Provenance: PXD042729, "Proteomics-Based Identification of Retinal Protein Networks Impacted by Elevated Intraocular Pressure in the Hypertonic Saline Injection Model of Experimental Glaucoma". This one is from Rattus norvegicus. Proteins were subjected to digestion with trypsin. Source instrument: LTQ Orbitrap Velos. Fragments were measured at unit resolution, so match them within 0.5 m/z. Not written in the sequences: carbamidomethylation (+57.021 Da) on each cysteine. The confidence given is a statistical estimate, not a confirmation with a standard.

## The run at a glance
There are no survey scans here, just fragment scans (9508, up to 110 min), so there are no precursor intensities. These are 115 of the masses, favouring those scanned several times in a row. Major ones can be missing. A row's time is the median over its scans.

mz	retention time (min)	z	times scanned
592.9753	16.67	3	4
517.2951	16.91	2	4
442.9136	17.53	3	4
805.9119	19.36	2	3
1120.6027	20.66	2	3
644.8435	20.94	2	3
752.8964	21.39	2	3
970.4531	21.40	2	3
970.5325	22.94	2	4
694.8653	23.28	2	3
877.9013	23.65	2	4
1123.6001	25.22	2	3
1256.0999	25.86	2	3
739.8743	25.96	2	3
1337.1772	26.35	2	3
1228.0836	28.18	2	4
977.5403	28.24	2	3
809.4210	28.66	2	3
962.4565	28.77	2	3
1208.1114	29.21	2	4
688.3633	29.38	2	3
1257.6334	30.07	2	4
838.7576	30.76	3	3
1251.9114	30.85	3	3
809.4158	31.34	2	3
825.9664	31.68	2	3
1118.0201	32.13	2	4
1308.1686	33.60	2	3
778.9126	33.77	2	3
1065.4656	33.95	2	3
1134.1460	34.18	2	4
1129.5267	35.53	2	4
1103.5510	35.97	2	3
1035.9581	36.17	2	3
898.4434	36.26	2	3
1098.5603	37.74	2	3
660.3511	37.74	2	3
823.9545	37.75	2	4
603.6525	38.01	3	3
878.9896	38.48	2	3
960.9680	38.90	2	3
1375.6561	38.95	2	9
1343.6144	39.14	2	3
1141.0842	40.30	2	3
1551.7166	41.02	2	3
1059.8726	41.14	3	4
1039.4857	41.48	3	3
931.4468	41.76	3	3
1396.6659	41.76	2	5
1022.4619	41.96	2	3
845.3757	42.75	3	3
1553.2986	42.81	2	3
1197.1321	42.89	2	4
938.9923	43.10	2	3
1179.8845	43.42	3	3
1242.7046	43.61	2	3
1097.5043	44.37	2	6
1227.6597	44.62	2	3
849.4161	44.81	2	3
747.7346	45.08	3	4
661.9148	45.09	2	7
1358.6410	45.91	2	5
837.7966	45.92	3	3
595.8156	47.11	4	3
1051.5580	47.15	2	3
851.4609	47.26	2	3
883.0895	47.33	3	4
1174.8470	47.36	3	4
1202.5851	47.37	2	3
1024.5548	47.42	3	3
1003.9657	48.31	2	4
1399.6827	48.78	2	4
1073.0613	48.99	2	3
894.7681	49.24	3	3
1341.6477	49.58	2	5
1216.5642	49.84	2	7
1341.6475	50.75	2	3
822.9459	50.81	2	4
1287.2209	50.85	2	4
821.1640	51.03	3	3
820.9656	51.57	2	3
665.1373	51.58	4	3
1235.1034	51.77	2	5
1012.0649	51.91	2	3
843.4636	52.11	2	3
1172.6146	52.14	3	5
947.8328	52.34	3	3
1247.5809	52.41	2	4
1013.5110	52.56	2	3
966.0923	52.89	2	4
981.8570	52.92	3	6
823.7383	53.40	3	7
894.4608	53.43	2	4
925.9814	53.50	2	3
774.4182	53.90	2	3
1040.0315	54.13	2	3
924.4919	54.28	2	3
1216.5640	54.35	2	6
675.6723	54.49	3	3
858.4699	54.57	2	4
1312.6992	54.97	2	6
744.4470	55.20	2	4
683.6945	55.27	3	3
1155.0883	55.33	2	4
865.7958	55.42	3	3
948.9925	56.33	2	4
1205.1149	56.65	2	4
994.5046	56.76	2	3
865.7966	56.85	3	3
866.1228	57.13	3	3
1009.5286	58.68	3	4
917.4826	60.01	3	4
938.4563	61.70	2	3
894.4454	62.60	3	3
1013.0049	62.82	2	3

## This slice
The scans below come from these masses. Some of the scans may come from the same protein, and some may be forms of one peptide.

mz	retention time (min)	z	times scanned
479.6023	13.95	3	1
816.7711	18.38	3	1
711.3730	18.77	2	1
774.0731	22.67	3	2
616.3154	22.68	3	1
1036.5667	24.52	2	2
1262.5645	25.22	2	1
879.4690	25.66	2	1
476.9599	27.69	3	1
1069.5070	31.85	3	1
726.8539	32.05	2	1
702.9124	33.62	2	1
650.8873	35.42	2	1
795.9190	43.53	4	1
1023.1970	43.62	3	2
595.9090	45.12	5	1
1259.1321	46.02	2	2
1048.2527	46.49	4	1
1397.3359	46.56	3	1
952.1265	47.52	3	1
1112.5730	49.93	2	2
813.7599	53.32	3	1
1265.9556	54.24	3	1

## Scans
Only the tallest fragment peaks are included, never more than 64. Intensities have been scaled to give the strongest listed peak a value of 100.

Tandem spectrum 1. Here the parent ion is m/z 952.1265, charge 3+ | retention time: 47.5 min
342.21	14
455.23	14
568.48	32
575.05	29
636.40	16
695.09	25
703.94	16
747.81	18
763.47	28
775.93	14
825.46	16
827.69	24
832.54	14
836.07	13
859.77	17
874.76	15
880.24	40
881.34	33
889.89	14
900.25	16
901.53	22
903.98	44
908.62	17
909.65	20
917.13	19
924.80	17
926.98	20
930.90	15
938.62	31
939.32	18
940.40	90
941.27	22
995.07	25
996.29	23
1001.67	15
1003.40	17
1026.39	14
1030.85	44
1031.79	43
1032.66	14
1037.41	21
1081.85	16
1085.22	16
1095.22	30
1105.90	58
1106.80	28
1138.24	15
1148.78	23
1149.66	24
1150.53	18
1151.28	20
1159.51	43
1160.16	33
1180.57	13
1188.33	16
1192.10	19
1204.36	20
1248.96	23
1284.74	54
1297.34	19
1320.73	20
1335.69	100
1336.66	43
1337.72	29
Top candidate: ESASYQEALARLEEEGQSLKEEMAR
Confidence in the match: 90%
Runners-up: none in contention
Protein: Glial fibrillary acidic protein (Gfap, P47819)
Identified fragments: y10(2+) at 575.05 | y12(2+) at 703.94 | y6 at 763.47 | y21(3+) at 827.69 | y23(3+) at 880.24 | y16(2+) at 938.62 | y17(2+) at 995.07 | y18(2+) at 1030.85 | y19(2+) at 1095.22 | y10 at 1148.78 | y20(2+) at 1159.51

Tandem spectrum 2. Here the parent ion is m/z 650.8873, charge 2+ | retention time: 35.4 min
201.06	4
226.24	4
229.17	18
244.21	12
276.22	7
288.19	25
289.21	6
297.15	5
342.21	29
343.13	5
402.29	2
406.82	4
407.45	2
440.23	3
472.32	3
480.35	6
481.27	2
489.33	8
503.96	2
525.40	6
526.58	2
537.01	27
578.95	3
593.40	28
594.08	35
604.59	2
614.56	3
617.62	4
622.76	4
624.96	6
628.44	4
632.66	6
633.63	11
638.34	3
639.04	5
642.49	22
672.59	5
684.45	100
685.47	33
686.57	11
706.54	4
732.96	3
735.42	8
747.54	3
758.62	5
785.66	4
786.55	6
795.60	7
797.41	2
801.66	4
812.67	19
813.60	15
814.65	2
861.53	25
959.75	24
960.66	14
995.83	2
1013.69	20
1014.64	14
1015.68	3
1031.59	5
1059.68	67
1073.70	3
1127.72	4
Top candidate: DLLFKPVAELR
Confidence in the match: 99%
Runners-up: none in contention
Protein: ATP-dependent 6-phosphofructokinase, platelet type (Pfkp, P47860)
Identified fragments: a2 at 201.06 | b2 at 229.17 | y2 at 288.19 | b3 at 342.21 | y7(2+) at 406.82 | y8(2+) at 480.35 | b4 at 489.33 | y9(2+) at 537.01 | y10(2+) at 593.40 | y6 at 684.45 | y6 13C at 685.47 | y7 at 812.67 | y8 at 959.75 | y8 13C at 960.66 | b9 at 1013.69 | b9 13C at 1014.64

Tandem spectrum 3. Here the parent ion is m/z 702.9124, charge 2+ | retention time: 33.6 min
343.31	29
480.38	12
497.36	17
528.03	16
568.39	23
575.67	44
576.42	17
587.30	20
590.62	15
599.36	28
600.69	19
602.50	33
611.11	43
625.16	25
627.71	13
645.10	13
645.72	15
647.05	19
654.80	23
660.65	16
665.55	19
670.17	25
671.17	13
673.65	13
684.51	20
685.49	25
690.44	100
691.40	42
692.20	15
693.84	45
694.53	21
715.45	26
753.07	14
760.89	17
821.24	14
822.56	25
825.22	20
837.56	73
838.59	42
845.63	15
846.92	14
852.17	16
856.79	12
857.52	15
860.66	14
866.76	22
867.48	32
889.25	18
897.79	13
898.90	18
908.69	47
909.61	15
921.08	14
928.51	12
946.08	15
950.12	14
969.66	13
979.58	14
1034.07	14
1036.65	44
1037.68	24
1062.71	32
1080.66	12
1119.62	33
Top candidate: ALALGAAFPLHAPR
Confidence in the match: 99%
Runners-up: none in contention
Protein: Similar to RGS9-1 anchor protein (Predicted) (Rgs9bp, A6JAC0)
Identified fragments: y3 at 343.31 | y4 at 480.38 | b6 at 497.36 | b7 at 568.39 | y11(2+) at 575.67 | y5-17 at 576.42 | y12(2+) at 611.11 | y6 at 690.44 | y6 13C at 691.40 | prec-18(2+) at 693.84 | b8 at 715.45 | y7 at 837.56 | y7 13C at 838.59 | y8 at 908.69 | y8 13C at 909.61 | y9 at 979.58 | y10 at 1036.65 | y10 13C at 1037.68 | b11 at 1062.71

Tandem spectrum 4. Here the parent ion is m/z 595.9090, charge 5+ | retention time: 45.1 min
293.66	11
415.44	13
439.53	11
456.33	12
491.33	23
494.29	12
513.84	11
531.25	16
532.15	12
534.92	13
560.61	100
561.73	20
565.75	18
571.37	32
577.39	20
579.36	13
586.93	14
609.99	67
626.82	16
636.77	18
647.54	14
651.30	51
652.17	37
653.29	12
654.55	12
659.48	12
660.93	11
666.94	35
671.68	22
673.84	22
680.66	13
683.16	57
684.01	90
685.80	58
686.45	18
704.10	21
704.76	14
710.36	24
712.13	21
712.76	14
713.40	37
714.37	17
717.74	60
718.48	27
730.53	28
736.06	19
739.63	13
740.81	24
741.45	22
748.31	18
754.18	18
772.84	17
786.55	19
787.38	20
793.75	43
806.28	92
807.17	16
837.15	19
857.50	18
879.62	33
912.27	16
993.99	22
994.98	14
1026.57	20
Top candidate: HFSPEDLTVKVLEDFVEIHGKHNER
Confidence in the match: 99%
Runners-up: none in contention
Protein: Alpha-crystallin A chain (Cryaa, P24623)
Identified fragments: y7(2+) at 439.53 | b9(2+) at 513.84 | y9(2+) at 560.61 | y10(2+) at 609.99 | b12(2+) or y17(3+) at 684.01 | b6 at 713.40 | b6 13C at 714.37 | y18(3+) at 717.74 | y20(3+) at 793.75 | b14(2+) at 806.28 | b15(2+) at 879.62 | b9 at 1026.57

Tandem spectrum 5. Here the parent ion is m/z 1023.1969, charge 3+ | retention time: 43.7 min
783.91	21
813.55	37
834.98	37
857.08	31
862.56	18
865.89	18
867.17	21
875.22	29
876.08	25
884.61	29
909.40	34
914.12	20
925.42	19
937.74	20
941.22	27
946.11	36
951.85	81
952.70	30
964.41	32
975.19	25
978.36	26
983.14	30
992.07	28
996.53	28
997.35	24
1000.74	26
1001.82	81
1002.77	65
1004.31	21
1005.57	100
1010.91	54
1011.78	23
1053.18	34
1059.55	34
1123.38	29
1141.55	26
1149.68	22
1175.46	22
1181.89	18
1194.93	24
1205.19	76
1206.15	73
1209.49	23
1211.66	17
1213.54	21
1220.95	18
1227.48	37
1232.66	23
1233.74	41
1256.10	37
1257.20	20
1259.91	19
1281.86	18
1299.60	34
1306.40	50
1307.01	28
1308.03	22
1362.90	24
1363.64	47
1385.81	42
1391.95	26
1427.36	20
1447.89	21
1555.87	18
Top candidate: no peptide assigned

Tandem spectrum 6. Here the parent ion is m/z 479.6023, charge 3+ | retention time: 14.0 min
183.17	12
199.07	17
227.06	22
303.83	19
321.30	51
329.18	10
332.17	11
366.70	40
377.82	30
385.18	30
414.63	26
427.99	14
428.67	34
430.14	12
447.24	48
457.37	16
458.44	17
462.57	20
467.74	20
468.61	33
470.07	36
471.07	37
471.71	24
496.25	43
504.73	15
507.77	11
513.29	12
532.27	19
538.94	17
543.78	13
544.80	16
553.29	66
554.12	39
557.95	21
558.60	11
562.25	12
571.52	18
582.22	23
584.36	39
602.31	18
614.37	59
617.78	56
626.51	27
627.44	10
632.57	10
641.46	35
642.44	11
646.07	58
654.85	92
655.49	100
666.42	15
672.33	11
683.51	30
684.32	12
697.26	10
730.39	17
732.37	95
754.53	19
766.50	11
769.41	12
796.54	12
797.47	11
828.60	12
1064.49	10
Top candidate: KGEVVGLLGHN(deam)GAGK
Confidence in the match: 99%
Runners-up: none in contention
Protein: ATP-binding cassette, subfamily A (ABC1), member 8a (Abca8a, D3ZCF8)
Identified fragments: y7(2+) at 321.30 | y4 at 332.17 | y8(2+) at 377.82 | y5 at 447.24 | b10(2+) at 496.25 | b5 at 513.29 | b11(2+) at 553.29 | y12(2+) at 562.25 | b12(2+) at 582.22 | y6 at 584.36 | b13(2+) at 617.78 | y13(2+) at 626.51 | y7 at 641.46 | y7 13C at 642.44 | b14(2+) at 646.07 | y14(2+) at 654.85 | b7 at 683.51 | b7 13C at 684.32 | y8 at 754.53 | b8 at 796.54

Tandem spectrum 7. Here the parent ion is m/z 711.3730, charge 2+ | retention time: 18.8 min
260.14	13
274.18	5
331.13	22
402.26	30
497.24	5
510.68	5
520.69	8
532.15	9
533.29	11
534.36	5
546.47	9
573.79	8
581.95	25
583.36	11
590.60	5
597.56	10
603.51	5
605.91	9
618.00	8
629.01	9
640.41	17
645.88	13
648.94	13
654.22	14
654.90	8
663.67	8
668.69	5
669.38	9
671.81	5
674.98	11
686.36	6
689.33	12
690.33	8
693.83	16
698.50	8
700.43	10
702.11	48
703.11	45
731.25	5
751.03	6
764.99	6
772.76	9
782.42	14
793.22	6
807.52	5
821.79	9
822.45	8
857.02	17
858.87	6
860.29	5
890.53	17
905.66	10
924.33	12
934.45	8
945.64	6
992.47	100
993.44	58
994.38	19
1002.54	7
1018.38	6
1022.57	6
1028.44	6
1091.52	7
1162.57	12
Top candidate: MQAVPLLHGEGNR
Confidence in the match: 99%
Runners-up: none in contention
Protein: Aryl-hydrocarbon-interacting protein-like 1 (Aipl1, Q9JLG9)
Identified fragments: b2 at 260.14 | b3 at 331.13 | a4 at 402.26 | y5 at 532.15 | y10(2+) at 546.47 | y11(2+) at 581.95 | b6 at 640.41 | y12(2+) at 645.88 | y6 at 669.38 | prec-18(2+) at 702.11 | y7 at 782.42 | b8 at 890.53 | y9 at 992.47 | y9 13C at 993.44 | y10 at 1091.52 | y11 at 1162.57

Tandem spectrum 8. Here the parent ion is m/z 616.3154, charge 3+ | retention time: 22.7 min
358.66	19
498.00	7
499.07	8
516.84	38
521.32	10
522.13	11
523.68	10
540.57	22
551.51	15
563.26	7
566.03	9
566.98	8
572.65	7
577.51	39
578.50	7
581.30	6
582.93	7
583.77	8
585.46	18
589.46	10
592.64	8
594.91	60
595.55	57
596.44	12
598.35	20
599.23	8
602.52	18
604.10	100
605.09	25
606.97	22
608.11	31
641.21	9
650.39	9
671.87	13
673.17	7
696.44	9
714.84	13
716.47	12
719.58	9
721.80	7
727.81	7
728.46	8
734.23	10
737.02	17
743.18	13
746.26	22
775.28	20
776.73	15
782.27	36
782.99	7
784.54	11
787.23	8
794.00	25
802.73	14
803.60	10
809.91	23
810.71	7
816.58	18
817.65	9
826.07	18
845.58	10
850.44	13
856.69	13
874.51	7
Top candidate: (ac)-GEM(ox)EQLKQEAEQLKK
Confidence in the match: 99%
Runners-up: none in contention
Protein: Guanine nucleotide-binding protein G(I)/G(S)/G(T) subunit beta-3 (Gnb3, P52287)
Identified fragments: y9(2+) at 551.51 | y10(2+) at 608.11 | y11(2+) at 671.87 | y6 at 716.47 | b6 at 746.26 | y13(2+) at 809.91 | y7 at 845.58

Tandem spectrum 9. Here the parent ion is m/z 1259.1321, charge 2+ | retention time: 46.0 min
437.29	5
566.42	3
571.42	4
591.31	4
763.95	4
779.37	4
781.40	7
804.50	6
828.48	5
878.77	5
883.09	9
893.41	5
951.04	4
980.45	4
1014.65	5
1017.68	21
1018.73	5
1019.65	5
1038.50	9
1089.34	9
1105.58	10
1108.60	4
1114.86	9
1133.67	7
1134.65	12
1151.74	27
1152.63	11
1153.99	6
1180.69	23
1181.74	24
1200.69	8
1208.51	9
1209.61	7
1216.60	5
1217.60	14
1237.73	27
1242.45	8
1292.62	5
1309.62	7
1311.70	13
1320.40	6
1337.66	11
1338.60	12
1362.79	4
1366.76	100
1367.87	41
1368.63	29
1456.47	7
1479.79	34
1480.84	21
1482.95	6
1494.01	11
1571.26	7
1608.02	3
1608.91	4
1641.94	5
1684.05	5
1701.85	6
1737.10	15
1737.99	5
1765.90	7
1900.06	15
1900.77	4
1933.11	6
Top candidate: TNCELYEKLGEYGFQNAILVR
Confidence in the match: 99%
Runners-up: none in contention
Protein: a variant or close relative of Albumin (Alb, P02770)
Identified fragments: y5 at 571.42 | b13(2+) at 779.37 | b6 at 781.40 | y14(2+) at 804.50 | b7-17 at 893.41 | y9 at 1017.68 | y9 13C at 1018.73 | b8 at 1038.50 | b9-18 at 1133.67 | b9-17 at 1134.65 | b9 or y19(2+) at 1151.74 | y10 at 1180.69 | b10 or y20(2+) at 1208.51 | y11-17 at 1292.62 | b11 at 1337.66 | y12 at 1366.76 | y12 13C at 1367.87 | y13 at 1479.79 | y13 13C at 1480.84 | y14 at 1608.02 | y14 13C at 1608.91 | y15 at 1737.10 | y15 13C at 1737.99 | y16 at 1900.06

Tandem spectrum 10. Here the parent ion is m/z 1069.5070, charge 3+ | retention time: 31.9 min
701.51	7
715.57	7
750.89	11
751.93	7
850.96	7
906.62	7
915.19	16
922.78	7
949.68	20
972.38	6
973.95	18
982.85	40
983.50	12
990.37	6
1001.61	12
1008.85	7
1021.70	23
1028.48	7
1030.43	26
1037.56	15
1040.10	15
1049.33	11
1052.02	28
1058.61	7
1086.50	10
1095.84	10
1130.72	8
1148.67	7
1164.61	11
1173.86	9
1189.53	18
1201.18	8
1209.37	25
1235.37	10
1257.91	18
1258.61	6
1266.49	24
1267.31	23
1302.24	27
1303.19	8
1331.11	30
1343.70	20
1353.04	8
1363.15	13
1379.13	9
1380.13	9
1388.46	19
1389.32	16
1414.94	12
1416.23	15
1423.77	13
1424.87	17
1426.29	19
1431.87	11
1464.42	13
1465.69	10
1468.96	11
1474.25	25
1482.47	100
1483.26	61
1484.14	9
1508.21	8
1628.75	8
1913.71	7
Top candidate: TCVADENAENCDKSIHTLFGDKLCAIPK
Confidence in the match: 99%
Runners-up: none in contention
Protein: Albumin (Alb, P02770)
Identified fragments: y6 at 701.51 | y15(2+) at 850.96 | b16(2+) at 922.78 | y25(3+) at 949.68 | y26(3+) at 982.85 | y9-18 at 983.50 | b9 at 990.37 | y9 at 1001.61 | y18(2+) at 1052.02 | b10-18 at 1086.50 | y10-18 at 1130.72 | y10 at 1148.67 | y20-18(2+) at 1164.61 | y20(2+) at 1173.86 | b21(2+) at 1189.53 | y21(2+) at 1209.37 | y22(2+) at 1266.49 | y23(2+) at 1331.11 | y24(2+) at 1388.46 | y25(2+) at 1423.77 | y26-18(2+) at 1464.42 | b26(2+) at 1482.47

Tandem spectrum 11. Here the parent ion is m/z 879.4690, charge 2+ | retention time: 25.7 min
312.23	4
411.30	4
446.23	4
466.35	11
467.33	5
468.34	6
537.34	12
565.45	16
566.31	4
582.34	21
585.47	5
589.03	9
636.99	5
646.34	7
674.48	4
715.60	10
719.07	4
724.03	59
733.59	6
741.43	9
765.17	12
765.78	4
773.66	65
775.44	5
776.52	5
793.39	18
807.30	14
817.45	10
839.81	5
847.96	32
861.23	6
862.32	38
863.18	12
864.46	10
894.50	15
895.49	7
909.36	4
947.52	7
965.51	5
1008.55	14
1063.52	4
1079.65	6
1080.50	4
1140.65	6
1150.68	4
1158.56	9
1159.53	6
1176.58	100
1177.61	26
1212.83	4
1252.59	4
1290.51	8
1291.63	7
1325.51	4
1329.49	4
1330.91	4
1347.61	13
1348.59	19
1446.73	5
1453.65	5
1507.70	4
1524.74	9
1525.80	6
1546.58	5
Top candidate: VIVVGNPANTNCLTASK
Confidence in the match: 99%
Runners-up: none in contention
Protein: Malate dehydrogenase, cytoplasmic (Mdh1, O88989)
Identified fragments: b3 at 312.23 | b4 at 411.30 | b5 at 468.34 | b6-17 at 565.45 | b6-17 13C at 566.31 | b6 at 582.34 | y11(2+) at 589.03 | y13(2+) at 674.48 | y14(2+) at 724.03 | y15(2+) at 773.66 | y7-18 at 775.44 | y7 at 793.39 | b9 at 864.46 | y8 at 894.50 | y8 13C at 895.49 | b10-18 at 947.52 | b10 at 965.51 | y9 at 1008.55 | y11-18 at 1158.56 | y11 at 1176.58 | y11 13C at 1177.61 | y12 at 1290.51 | y12 13C at 1291.63 | y13 at 1347.61 | y14 at 1446.73 | b14 at 1453.65 | b15-17 at 1507.70 | b15 at 1524.74 | b15 13C at 1525.80

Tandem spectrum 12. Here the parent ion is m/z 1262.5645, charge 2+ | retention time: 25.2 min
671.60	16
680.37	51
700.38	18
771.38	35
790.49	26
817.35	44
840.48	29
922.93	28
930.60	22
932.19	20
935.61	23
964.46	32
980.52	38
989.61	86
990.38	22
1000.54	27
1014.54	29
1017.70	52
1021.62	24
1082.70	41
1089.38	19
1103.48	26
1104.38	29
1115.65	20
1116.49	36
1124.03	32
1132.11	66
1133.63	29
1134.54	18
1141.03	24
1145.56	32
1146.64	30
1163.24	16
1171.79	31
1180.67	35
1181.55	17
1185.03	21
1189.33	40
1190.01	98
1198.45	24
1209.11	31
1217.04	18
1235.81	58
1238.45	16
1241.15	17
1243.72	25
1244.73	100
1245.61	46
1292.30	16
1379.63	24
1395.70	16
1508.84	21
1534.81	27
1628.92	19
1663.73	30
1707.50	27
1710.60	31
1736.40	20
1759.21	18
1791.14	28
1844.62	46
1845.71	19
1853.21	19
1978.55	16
Compared with scan 10, the neutral mass is about 682.38 Da lighter. Shared peaks include that scan's b9 and b16(2+). Shifted by that mass, divided by the ion's charge: scan 10's y23(2+) to 989.61 (y17(2+) here), y25(2+) to 1082.70 (y19(2+) here).
Top candidate: TCVADENAENCDKSIHTLFGDK
Confidence in the match: 99%
Runners-up: none in contention
Protein: Albumin (Alb, P02770)
Identified fragments: y6 at 680.37 | y7 at 817.35 | b16(2+) at 922.93 | y8 at 930.60 | y17(2+) at 989.61 | b9 at 990.38 | y9-17 at 1000.54 | y19(2+) at 1082.70 | b19(2+) at 1103.48 | b10 at 1104.38 | y20(2+) or b20(2+) at 1132.11 | y10 at 1145.56 | y13 at 1534.81 | y14 at 1663.73 | b15 at 1707.50 | b16 at 1844.62 | b16 13C at 1845.71

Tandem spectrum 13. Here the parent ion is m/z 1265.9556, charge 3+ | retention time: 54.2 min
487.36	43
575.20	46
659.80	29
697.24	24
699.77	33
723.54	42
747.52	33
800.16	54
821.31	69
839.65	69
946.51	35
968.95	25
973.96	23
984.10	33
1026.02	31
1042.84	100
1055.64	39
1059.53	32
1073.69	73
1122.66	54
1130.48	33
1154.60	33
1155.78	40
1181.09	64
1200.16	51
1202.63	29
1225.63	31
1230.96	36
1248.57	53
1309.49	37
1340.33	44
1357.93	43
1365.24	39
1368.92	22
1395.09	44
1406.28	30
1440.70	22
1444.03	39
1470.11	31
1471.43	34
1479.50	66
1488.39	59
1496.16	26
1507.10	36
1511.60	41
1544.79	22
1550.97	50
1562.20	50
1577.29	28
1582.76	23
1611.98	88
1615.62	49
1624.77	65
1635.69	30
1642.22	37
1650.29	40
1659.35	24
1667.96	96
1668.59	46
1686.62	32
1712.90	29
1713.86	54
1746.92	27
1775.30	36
Top candidate: AMAAINERPIIFALSNPTAQAECTAEDAYTLTEGR
Confidence in the match: 90%
Runners-up: none in contention
Protein: Malic enzyme (Me2, A0A0G2K502)
Identified fragments: y5 at 575.20 | b15(2+) at 800.16 | y7 at 839.65 | y19(2+) at 1042.84 | b20(2+) at 1055.64 | y10 at 1154.60 | b22(2+) at 1155.78 | y11 at 1225.63 | y25(2+) at 1365.24 | b27(2+) at 1444.03 | b28(2+) at 1479.50 | y14 at 1615.62 | b31(2+) at 1667.96 | y15 at 1686.62 | b16 at 1712.90

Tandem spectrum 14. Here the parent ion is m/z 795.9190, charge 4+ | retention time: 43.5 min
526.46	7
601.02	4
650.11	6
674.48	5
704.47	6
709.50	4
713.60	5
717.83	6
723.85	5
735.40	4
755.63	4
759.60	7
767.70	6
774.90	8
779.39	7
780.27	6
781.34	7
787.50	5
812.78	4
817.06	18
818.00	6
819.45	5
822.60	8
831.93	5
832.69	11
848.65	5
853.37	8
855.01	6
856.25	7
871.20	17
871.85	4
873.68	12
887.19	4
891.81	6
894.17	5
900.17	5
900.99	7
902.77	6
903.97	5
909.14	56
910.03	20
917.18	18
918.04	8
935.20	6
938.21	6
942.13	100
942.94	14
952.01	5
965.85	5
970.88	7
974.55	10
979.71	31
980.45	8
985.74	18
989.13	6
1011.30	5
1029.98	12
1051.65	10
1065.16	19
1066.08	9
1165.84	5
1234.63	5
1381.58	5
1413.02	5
Top candidate: M(ox)GKLISATVHEDGYEVSIRLNYIQVSNK
Confidence in the match: 98%
Runners-up: none in contention
Protein: Double zinc ribbon and ankyrin repeat-containing protein 1 (Dzank1, D4A039)
Identified fragments: b16(2+) at 873.68 | y16(2+) at 942.13 | y10 at 1234.63

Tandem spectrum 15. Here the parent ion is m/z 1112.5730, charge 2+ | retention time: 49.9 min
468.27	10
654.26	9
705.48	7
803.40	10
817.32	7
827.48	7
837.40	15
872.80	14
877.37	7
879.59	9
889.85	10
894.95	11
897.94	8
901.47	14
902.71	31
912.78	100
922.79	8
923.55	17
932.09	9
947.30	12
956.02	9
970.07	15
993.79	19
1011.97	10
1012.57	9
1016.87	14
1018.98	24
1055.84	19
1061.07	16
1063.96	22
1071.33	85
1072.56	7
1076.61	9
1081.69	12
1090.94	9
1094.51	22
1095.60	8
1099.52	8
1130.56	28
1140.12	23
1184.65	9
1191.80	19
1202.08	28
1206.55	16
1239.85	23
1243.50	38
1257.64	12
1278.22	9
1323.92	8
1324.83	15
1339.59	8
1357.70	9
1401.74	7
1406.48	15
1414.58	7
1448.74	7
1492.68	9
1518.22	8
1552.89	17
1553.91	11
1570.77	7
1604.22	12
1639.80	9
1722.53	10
Top candidate: WVDPSSPVLLNDPVLCDVAK
Confidence in the match: 90%
Runners-up: none in contention
Protein: Similar to aldo-keto reductase family 1, member C12 (Predicted) (Akr1c19, A6JLP3)
Identified fragments: b6-18 at 654.26 | y6 at 705.48 | y8 at 901.47 | y17(2+) at 912.78 | y18(2+) at 970.07 | b10-18 at 1076.61 | b10 at 1094.51 | b10 13C at 1095.60 | y10 at 1130.56 | y11 at 1243.50 | y12-17 at 1339.59 | y14 at 1552.89 | y14 13C at 1553.91 | y15 at 1639.80

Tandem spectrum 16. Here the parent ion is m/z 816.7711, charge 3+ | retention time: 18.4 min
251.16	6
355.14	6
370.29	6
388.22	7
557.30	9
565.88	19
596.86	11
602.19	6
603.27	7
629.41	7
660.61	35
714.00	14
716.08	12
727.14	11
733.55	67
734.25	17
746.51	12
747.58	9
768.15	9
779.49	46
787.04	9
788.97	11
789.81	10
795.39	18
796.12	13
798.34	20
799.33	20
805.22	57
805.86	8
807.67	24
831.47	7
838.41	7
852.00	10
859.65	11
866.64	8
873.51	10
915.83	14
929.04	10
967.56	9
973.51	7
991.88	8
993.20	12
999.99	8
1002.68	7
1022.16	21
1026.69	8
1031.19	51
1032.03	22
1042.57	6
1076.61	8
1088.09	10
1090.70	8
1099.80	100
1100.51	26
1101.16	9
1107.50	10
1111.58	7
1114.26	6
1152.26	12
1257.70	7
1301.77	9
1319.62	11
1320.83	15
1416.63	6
Top candidate: IHHGAIEDKQPEAYLTAADLKK
Confidence in the match: 99%
Runners-up: none in contention
Protein: Interphotoreceptor matrix proteoglycan 1 (Impg1, Q9ET62)
Identified fragments: b2 at 251.16 | y5-17 at 557.30 | b16(3+) at 602.19 | b6 at 629.41 | y12(2+) at 660.61 | b13(2+) at 714.00 | y20(3+) at 733.55 | y7 at 746.51 | b21(3+) at 768.15 | y21(3+) or y14-18(2+) at 779.49 | b14(2+) at 795.39 | b15(2+) at 852.00 | y8 at 859.65 | b8 at 873.51 | b17-18(2+) at 929.04 | y18(2+) at 1002.68 | y19(2+) or b19(2+) at 1031.19 | y10-17 at 1076.61 | y20-18(2+) at 1090.70 | y20(2+) at 1099.80 | b10-18 at 1111.58 | y12 at 1319.62

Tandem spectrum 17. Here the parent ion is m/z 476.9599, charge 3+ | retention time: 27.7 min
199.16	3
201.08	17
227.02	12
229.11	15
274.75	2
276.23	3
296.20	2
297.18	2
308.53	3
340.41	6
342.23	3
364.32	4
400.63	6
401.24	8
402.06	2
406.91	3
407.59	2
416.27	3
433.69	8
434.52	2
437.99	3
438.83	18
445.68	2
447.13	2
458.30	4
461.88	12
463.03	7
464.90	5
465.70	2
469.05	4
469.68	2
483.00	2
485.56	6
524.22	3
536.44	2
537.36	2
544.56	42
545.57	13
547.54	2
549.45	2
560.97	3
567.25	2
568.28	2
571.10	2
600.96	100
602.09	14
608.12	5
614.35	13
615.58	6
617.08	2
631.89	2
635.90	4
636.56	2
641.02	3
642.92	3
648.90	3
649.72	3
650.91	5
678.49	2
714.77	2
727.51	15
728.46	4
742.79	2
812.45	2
Against scan 2, the neutral mass is about 128.10 Da heavier. Recurring here: scan 2's b2 and b3. Shifted by that mass, divided by the ion's charge: that scan's y2 to 416.27 (y3 here), y6 to 812.45 (y7 here), y8(2+) to 544.56 (y9(2+) here), y9(2+) to 600.96 (y10(2+) here).
Top candidate: DLLFKPVAELRK
Confidence in the match: 95%
Runners-up: none in contention
Protein: ATP-dependent 6-phosphofructokinase, platelet type (Pfkp, P47860)
Identified fragments: a2 at 201.08 | b2 at 229.11 | b3 at 342.23 | y10(3+) at 401.24 | y3 at 416.27 | y11(3+) at 438.83 | y8-18(2+) at 461.88 | y9(2+) at 544.56 | y10(2+) at 600.96 | y7 at 812.45

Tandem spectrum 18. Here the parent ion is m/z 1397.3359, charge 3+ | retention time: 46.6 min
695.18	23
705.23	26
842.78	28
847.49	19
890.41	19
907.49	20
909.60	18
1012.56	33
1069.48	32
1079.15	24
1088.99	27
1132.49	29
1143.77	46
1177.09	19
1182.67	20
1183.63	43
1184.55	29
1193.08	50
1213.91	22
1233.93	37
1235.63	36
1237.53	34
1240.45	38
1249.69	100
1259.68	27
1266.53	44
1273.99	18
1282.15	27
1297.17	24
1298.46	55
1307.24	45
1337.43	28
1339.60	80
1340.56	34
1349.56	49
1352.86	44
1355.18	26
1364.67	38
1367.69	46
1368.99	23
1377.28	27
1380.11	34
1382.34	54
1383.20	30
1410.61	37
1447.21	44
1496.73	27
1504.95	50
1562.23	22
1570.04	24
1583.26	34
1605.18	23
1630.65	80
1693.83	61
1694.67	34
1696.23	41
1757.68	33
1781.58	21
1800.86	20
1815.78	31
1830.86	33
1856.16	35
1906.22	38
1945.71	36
Top candidate: SQCLAEIEHDNIPADLPSIAADFVEDKEVCKNYAEAK
Confidence in the match: 90%
Runners-up: none in contention
Protein: Albumin (Alb, P02770)
Identified fragments: y6 at 695.18 | b15(2+) at 847.49 | b20-18(2+) at 1079.15 | b10 at 1183.63 | b10 13C at 1184.55 | b34(3+) at 1282.15 | y11 at 1339.60 | y11 13C at 1340.56 | b25(2+) at 1368.99 | b12 at 1410.61 | y26(2+) at 1447.21 | y28(2+) at 1562.23 | y29(2+) at 1630.65 | b15 at 1693.83 | b15 13C at 1694.67 | y32(2+) at 1815.78

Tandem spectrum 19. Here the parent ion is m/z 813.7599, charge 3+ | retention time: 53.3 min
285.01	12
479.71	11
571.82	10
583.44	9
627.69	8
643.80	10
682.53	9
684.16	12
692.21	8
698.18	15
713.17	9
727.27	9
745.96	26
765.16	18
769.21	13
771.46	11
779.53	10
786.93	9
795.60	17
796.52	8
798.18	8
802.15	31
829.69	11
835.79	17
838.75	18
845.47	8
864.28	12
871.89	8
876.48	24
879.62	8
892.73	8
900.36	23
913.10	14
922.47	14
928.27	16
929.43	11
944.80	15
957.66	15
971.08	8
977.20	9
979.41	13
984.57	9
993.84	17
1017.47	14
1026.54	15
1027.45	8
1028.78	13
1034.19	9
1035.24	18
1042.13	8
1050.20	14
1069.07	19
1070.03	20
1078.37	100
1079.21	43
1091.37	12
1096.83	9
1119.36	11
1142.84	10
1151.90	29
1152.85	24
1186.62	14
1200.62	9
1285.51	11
Top candidate: HFSPEDLTVKVLEDFVEIHGK
Confidence in the match: 99%
Runners-up: none in contention
Protein: Alpha-crystallin A chain (Cryaa, P24623)
Identified fragments: b2 at 285.01 | y5 at 583.44 | b11(2+) at 627.69 | y11(2+) at 643.80 | y6 at 682.53 | b12(2+) at 684.16 | b6 or y19-18(3+) at 713.17 | y7 at 829.69 | y15(2+) at 864.28 | b15(2+) at 879.62 | b17(2+) at 993.84 | b9 at 1026.54 | b9 13C at 1027.45 | b18(2+) at 1050.20 | y19(2+) at 1078.37 | y20(2+) at 1151.90 | y10 at 1186.62 | y11 at 1285.51

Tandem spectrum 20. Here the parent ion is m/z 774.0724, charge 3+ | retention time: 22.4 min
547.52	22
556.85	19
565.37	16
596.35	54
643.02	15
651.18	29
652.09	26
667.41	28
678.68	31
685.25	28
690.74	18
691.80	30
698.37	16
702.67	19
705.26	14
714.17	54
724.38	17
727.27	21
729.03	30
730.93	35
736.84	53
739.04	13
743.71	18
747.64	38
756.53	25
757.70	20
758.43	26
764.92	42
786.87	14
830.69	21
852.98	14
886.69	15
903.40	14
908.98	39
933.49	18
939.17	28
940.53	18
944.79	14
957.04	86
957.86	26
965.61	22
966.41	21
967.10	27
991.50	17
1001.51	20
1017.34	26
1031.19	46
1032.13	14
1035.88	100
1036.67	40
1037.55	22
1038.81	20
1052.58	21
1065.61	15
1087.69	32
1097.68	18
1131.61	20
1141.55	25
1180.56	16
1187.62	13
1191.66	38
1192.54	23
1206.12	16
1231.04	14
Compared with scan 16, this peptide measures about 128.10 Da lighter. Shared peaks include that scan's b13(2+). Moved by the same mass, divided by the ion's charge: scan 16's y12 to 1191.66 (y11 here), y12(2+) to 596.35 (y11(2+) here), y20(2+) to 1035.88 (y19(2+) here).
Top candidate: IHHGAIEDKQPEAYLTAADLK
Confidence in the match: 99%
Runners-up: none in contention
Protein: Interphotoreceptor matrix proteoglycan 1 (Impg1, Q9ET62)
Identified fragments: b10(2+) at 565.37 | y11(2+) at 596.35 | b12(2+) at 678.68 | b13(2+) at 714.17 | y13(2+) at 724.38 | b7 at 758.43 | y9 at 965.61 | y18(2+) at 967.10 | b9 at 1001.51 | b19(2+) at 1031.19 | y19(2+) at 1035.88 | b20(2+) at 1087.69 | y11 at 1191.66 | y11 13C at 1192.54

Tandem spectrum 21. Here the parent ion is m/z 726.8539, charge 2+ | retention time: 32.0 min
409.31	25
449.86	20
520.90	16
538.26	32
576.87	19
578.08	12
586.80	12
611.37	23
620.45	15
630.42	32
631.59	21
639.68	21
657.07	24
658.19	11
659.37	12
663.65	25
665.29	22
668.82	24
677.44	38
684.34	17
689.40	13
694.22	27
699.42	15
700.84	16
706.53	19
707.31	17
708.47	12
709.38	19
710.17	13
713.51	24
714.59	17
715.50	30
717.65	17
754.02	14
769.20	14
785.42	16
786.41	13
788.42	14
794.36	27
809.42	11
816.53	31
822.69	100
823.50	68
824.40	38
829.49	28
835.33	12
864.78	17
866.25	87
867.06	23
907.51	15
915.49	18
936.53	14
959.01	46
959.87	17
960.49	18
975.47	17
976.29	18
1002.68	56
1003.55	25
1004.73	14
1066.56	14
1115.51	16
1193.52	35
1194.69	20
Top candidate: VCQEIVWEAYR
Confidence in the match: 99%
Runners-up: none in contention
Protein: Interphotoreceptor matrix proteoglycan 1 (Impg1, Q9ET62)
Identified fragments: y3 at 409.31 | y4 at 538.26 | b5 at 630.42 | y10(2+) at 677.44 | y6 at 823.50 | y6 13C at 824.40 | b7 at 915.49 | y7 at 936.53 | b9 at 1115.51 | y9 at 1193.52 | y9 13C at 1194.69

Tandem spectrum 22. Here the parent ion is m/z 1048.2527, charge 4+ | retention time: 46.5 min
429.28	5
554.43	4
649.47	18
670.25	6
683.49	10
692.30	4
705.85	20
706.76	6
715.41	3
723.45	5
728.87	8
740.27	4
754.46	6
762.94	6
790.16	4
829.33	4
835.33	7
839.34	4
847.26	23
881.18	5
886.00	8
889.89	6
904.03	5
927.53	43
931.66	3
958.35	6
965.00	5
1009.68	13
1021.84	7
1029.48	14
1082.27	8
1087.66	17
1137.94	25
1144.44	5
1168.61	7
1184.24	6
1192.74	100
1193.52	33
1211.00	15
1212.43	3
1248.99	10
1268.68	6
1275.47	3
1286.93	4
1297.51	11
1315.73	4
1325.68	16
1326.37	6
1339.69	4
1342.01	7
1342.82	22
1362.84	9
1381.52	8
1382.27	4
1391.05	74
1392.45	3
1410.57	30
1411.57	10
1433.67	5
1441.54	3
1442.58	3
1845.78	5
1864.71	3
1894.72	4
The same neutral mass as scan 18, in a different charge state and at about the same time. Recurring here: scan 18's b12, b15(2+) and y11.
Top candidate: SQCLAEIEHDNIPADLPSIAADFVEDKEVCKNYAEAK
Confidence in the match: 90%
Runners-up: none in contention
Protein: Albumin (Alb, P02770)
Identified fragments: b11(2+) at 649.47 | y11(2+) at 670.25 | b12(2+) at 705.85 | b13(2+) at 754.46 | b15(2+) at 847.26 | b16(2+) at 904.03 | y25(3+) at 927.53 | b20(2+) or y29(3+) at 1087.66 | y21(2+) at 1192.74 | y32(3+) at 1211.00 | y22(2+) at 1248.99 | b11 at 1297.51 | y35(3+) at 1325.68 | y11 at 1339.69 | y24(2+) at 1342.01 | y25(2+) at 1391.05 | b12 at 1410.57 | b12 13C at 1411.57

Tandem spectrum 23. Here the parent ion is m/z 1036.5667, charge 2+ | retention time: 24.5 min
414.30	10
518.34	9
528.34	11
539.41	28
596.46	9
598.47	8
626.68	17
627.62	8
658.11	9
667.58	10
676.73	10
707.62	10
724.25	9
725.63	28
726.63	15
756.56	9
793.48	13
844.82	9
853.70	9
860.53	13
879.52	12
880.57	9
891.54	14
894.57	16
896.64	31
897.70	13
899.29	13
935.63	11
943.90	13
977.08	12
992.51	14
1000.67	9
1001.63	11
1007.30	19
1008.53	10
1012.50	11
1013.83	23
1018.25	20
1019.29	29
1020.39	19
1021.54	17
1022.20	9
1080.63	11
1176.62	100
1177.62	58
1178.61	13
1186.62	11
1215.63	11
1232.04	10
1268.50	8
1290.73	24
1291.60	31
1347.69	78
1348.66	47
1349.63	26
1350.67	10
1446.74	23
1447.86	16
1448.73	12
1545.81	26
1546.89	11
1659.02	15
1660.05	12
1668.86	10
Relative to scan 11, this peptide measures about 314.20 Da heavier. Recurring here: that scan's y7, y8, y9, y11, y12, y13 and y14. Shifted by that mass: that scan's b4 to 725.63 (b7 here), b6 to 896.64 (b9 here).
Top candidate: SVKVIVVGNPANTNCLTASK
Confidence in the match: 99%
Runners-up: none in contention
Protein: Malate dehydrogenase, cytoplasmic (Mdh1, O88989)
Identified fragments: b4 at 414.30 | a6 at 598.47 | b7-18 at 707.62 | b7 at 725.63 | b7 13C at 726.63 | y7 at 793.48 | b9-17 or y17(2+) at 879.52 | y8 at 894.57 | b9 at 896.64 | b9 13C at 897.70 | y18(2+) at 943.90 | y9 at 1008.53 | y11 at 1176.62 | y11 13C at 1177.62 | y12 at 1290.73 | y13 at 1347.69 | y13 13C at 1348.66 | y14 at 1446.74 | y14 13C at 1447.86 | y15 at 1545.81 | y15 13C at 1546.89 | y16 at 1659.02 | y16 13C at 1660.05

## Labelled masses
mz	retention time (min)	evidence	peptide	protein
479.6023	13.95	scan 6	KGEVVGLLGHN(deam)GAGK	Abca8a
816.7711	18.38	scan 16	IHHGAIEDKQPEAYLTAADLKK	Impg1
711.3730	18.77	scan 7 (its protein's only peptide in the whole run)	MQAVPLLHGEGNR	Aipl1 (rests on one peptide)
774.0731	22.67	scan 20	IHHGAIEDKQPEAYLTAADLK	Impg1
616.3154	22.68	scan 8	(ac)-GEM(ox)EQLKQEAEQLKK	Gnb3
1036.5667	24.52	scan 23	SVKVIVVGNPANTNCLTASK	Mdh1
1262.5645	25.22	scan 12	TCVADENAENCDKSIHTLFGDK	Alb
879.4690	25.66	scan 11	VIVVGNPANTNCLTASK	Mdh1
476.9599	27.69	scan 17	DLLFKPVAELRK	Pfkp
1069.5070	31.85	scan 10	TCVADENAENCDKSIHTLFGDKLCAIPK	Alb
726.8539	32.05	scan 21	VCQEIVWEAYR	Impg1
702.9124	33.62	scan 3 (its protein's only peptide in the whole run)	ALALGAAFPLHAPR	Rgs9bp (rests on one peptide)
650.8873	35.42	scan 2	DLLFKPVAELR	Pfkp
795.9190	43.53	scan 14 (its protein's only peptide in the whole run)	M(ox)GKLISATVHEDGYEVSIRLNYIQVSNK	Dzank1 (rests on one peptide)
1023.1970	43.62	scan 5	unknown	-
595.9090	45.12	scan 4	HFSPEDLTVKVLEDFVEIHGKHNER	Cryaa
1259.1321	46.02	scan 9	TNCELYEKLGEYGFQNAILVR	a variant or close relative of Alb
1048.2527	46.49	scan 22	SQCLAEIEHDNIPADLPSIAADFVEDKEVCKNYAEAK	Alb
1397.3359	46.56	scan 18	SQCLAEIEHDNIPADLPSIAADFVEDKEVCKNYAEAK	Alb
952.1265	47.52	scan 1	ESASYQEALARLEEEGQSLKEEMAR	Gfap
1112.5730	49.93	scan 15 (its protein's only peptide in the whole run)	WVDPSSPVLLNDPVLCDVAK	Akr1c19 (rests on one peptide)
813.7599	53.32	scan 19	HFSPEDLTVKVLEDFVEIHGK	Cryaa
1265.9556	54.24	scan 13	AMAAINERPIIFALSNPTAQAECTAEDAYTLTEGR	Me2

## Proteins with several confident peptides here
- Scans 2 and 17: 2 peptides of ATP-dependent 6-phosphofructokinase, platelet type (Pfkp, P47860). These scans cover residues 726-737 of its 788 residues.
- Scans 4 and 19: 2 peptides of Alpha-crystallin A chain (Cryaa, P24623). These scans cover residues 102-126 of its 196 residues.
- Scans 9, 10, 12, 18 and 22: 4 peptides of Albumin (Alb, P02770) or of its close relatives.
- Scans 11 and 23: 2 peptides of Malate dehydrogenase, cytoplasmic (Mdh1, O88989). These scans cover residues 123-142 of its 334 residues.
- Scans 16, 20 and 21: 3 peptides of Interphotoreceptor matrix proteoglycan 1 (Impg1, Q9ET62). These scans cover residues 100-110 and 341-362 of its 798 residues.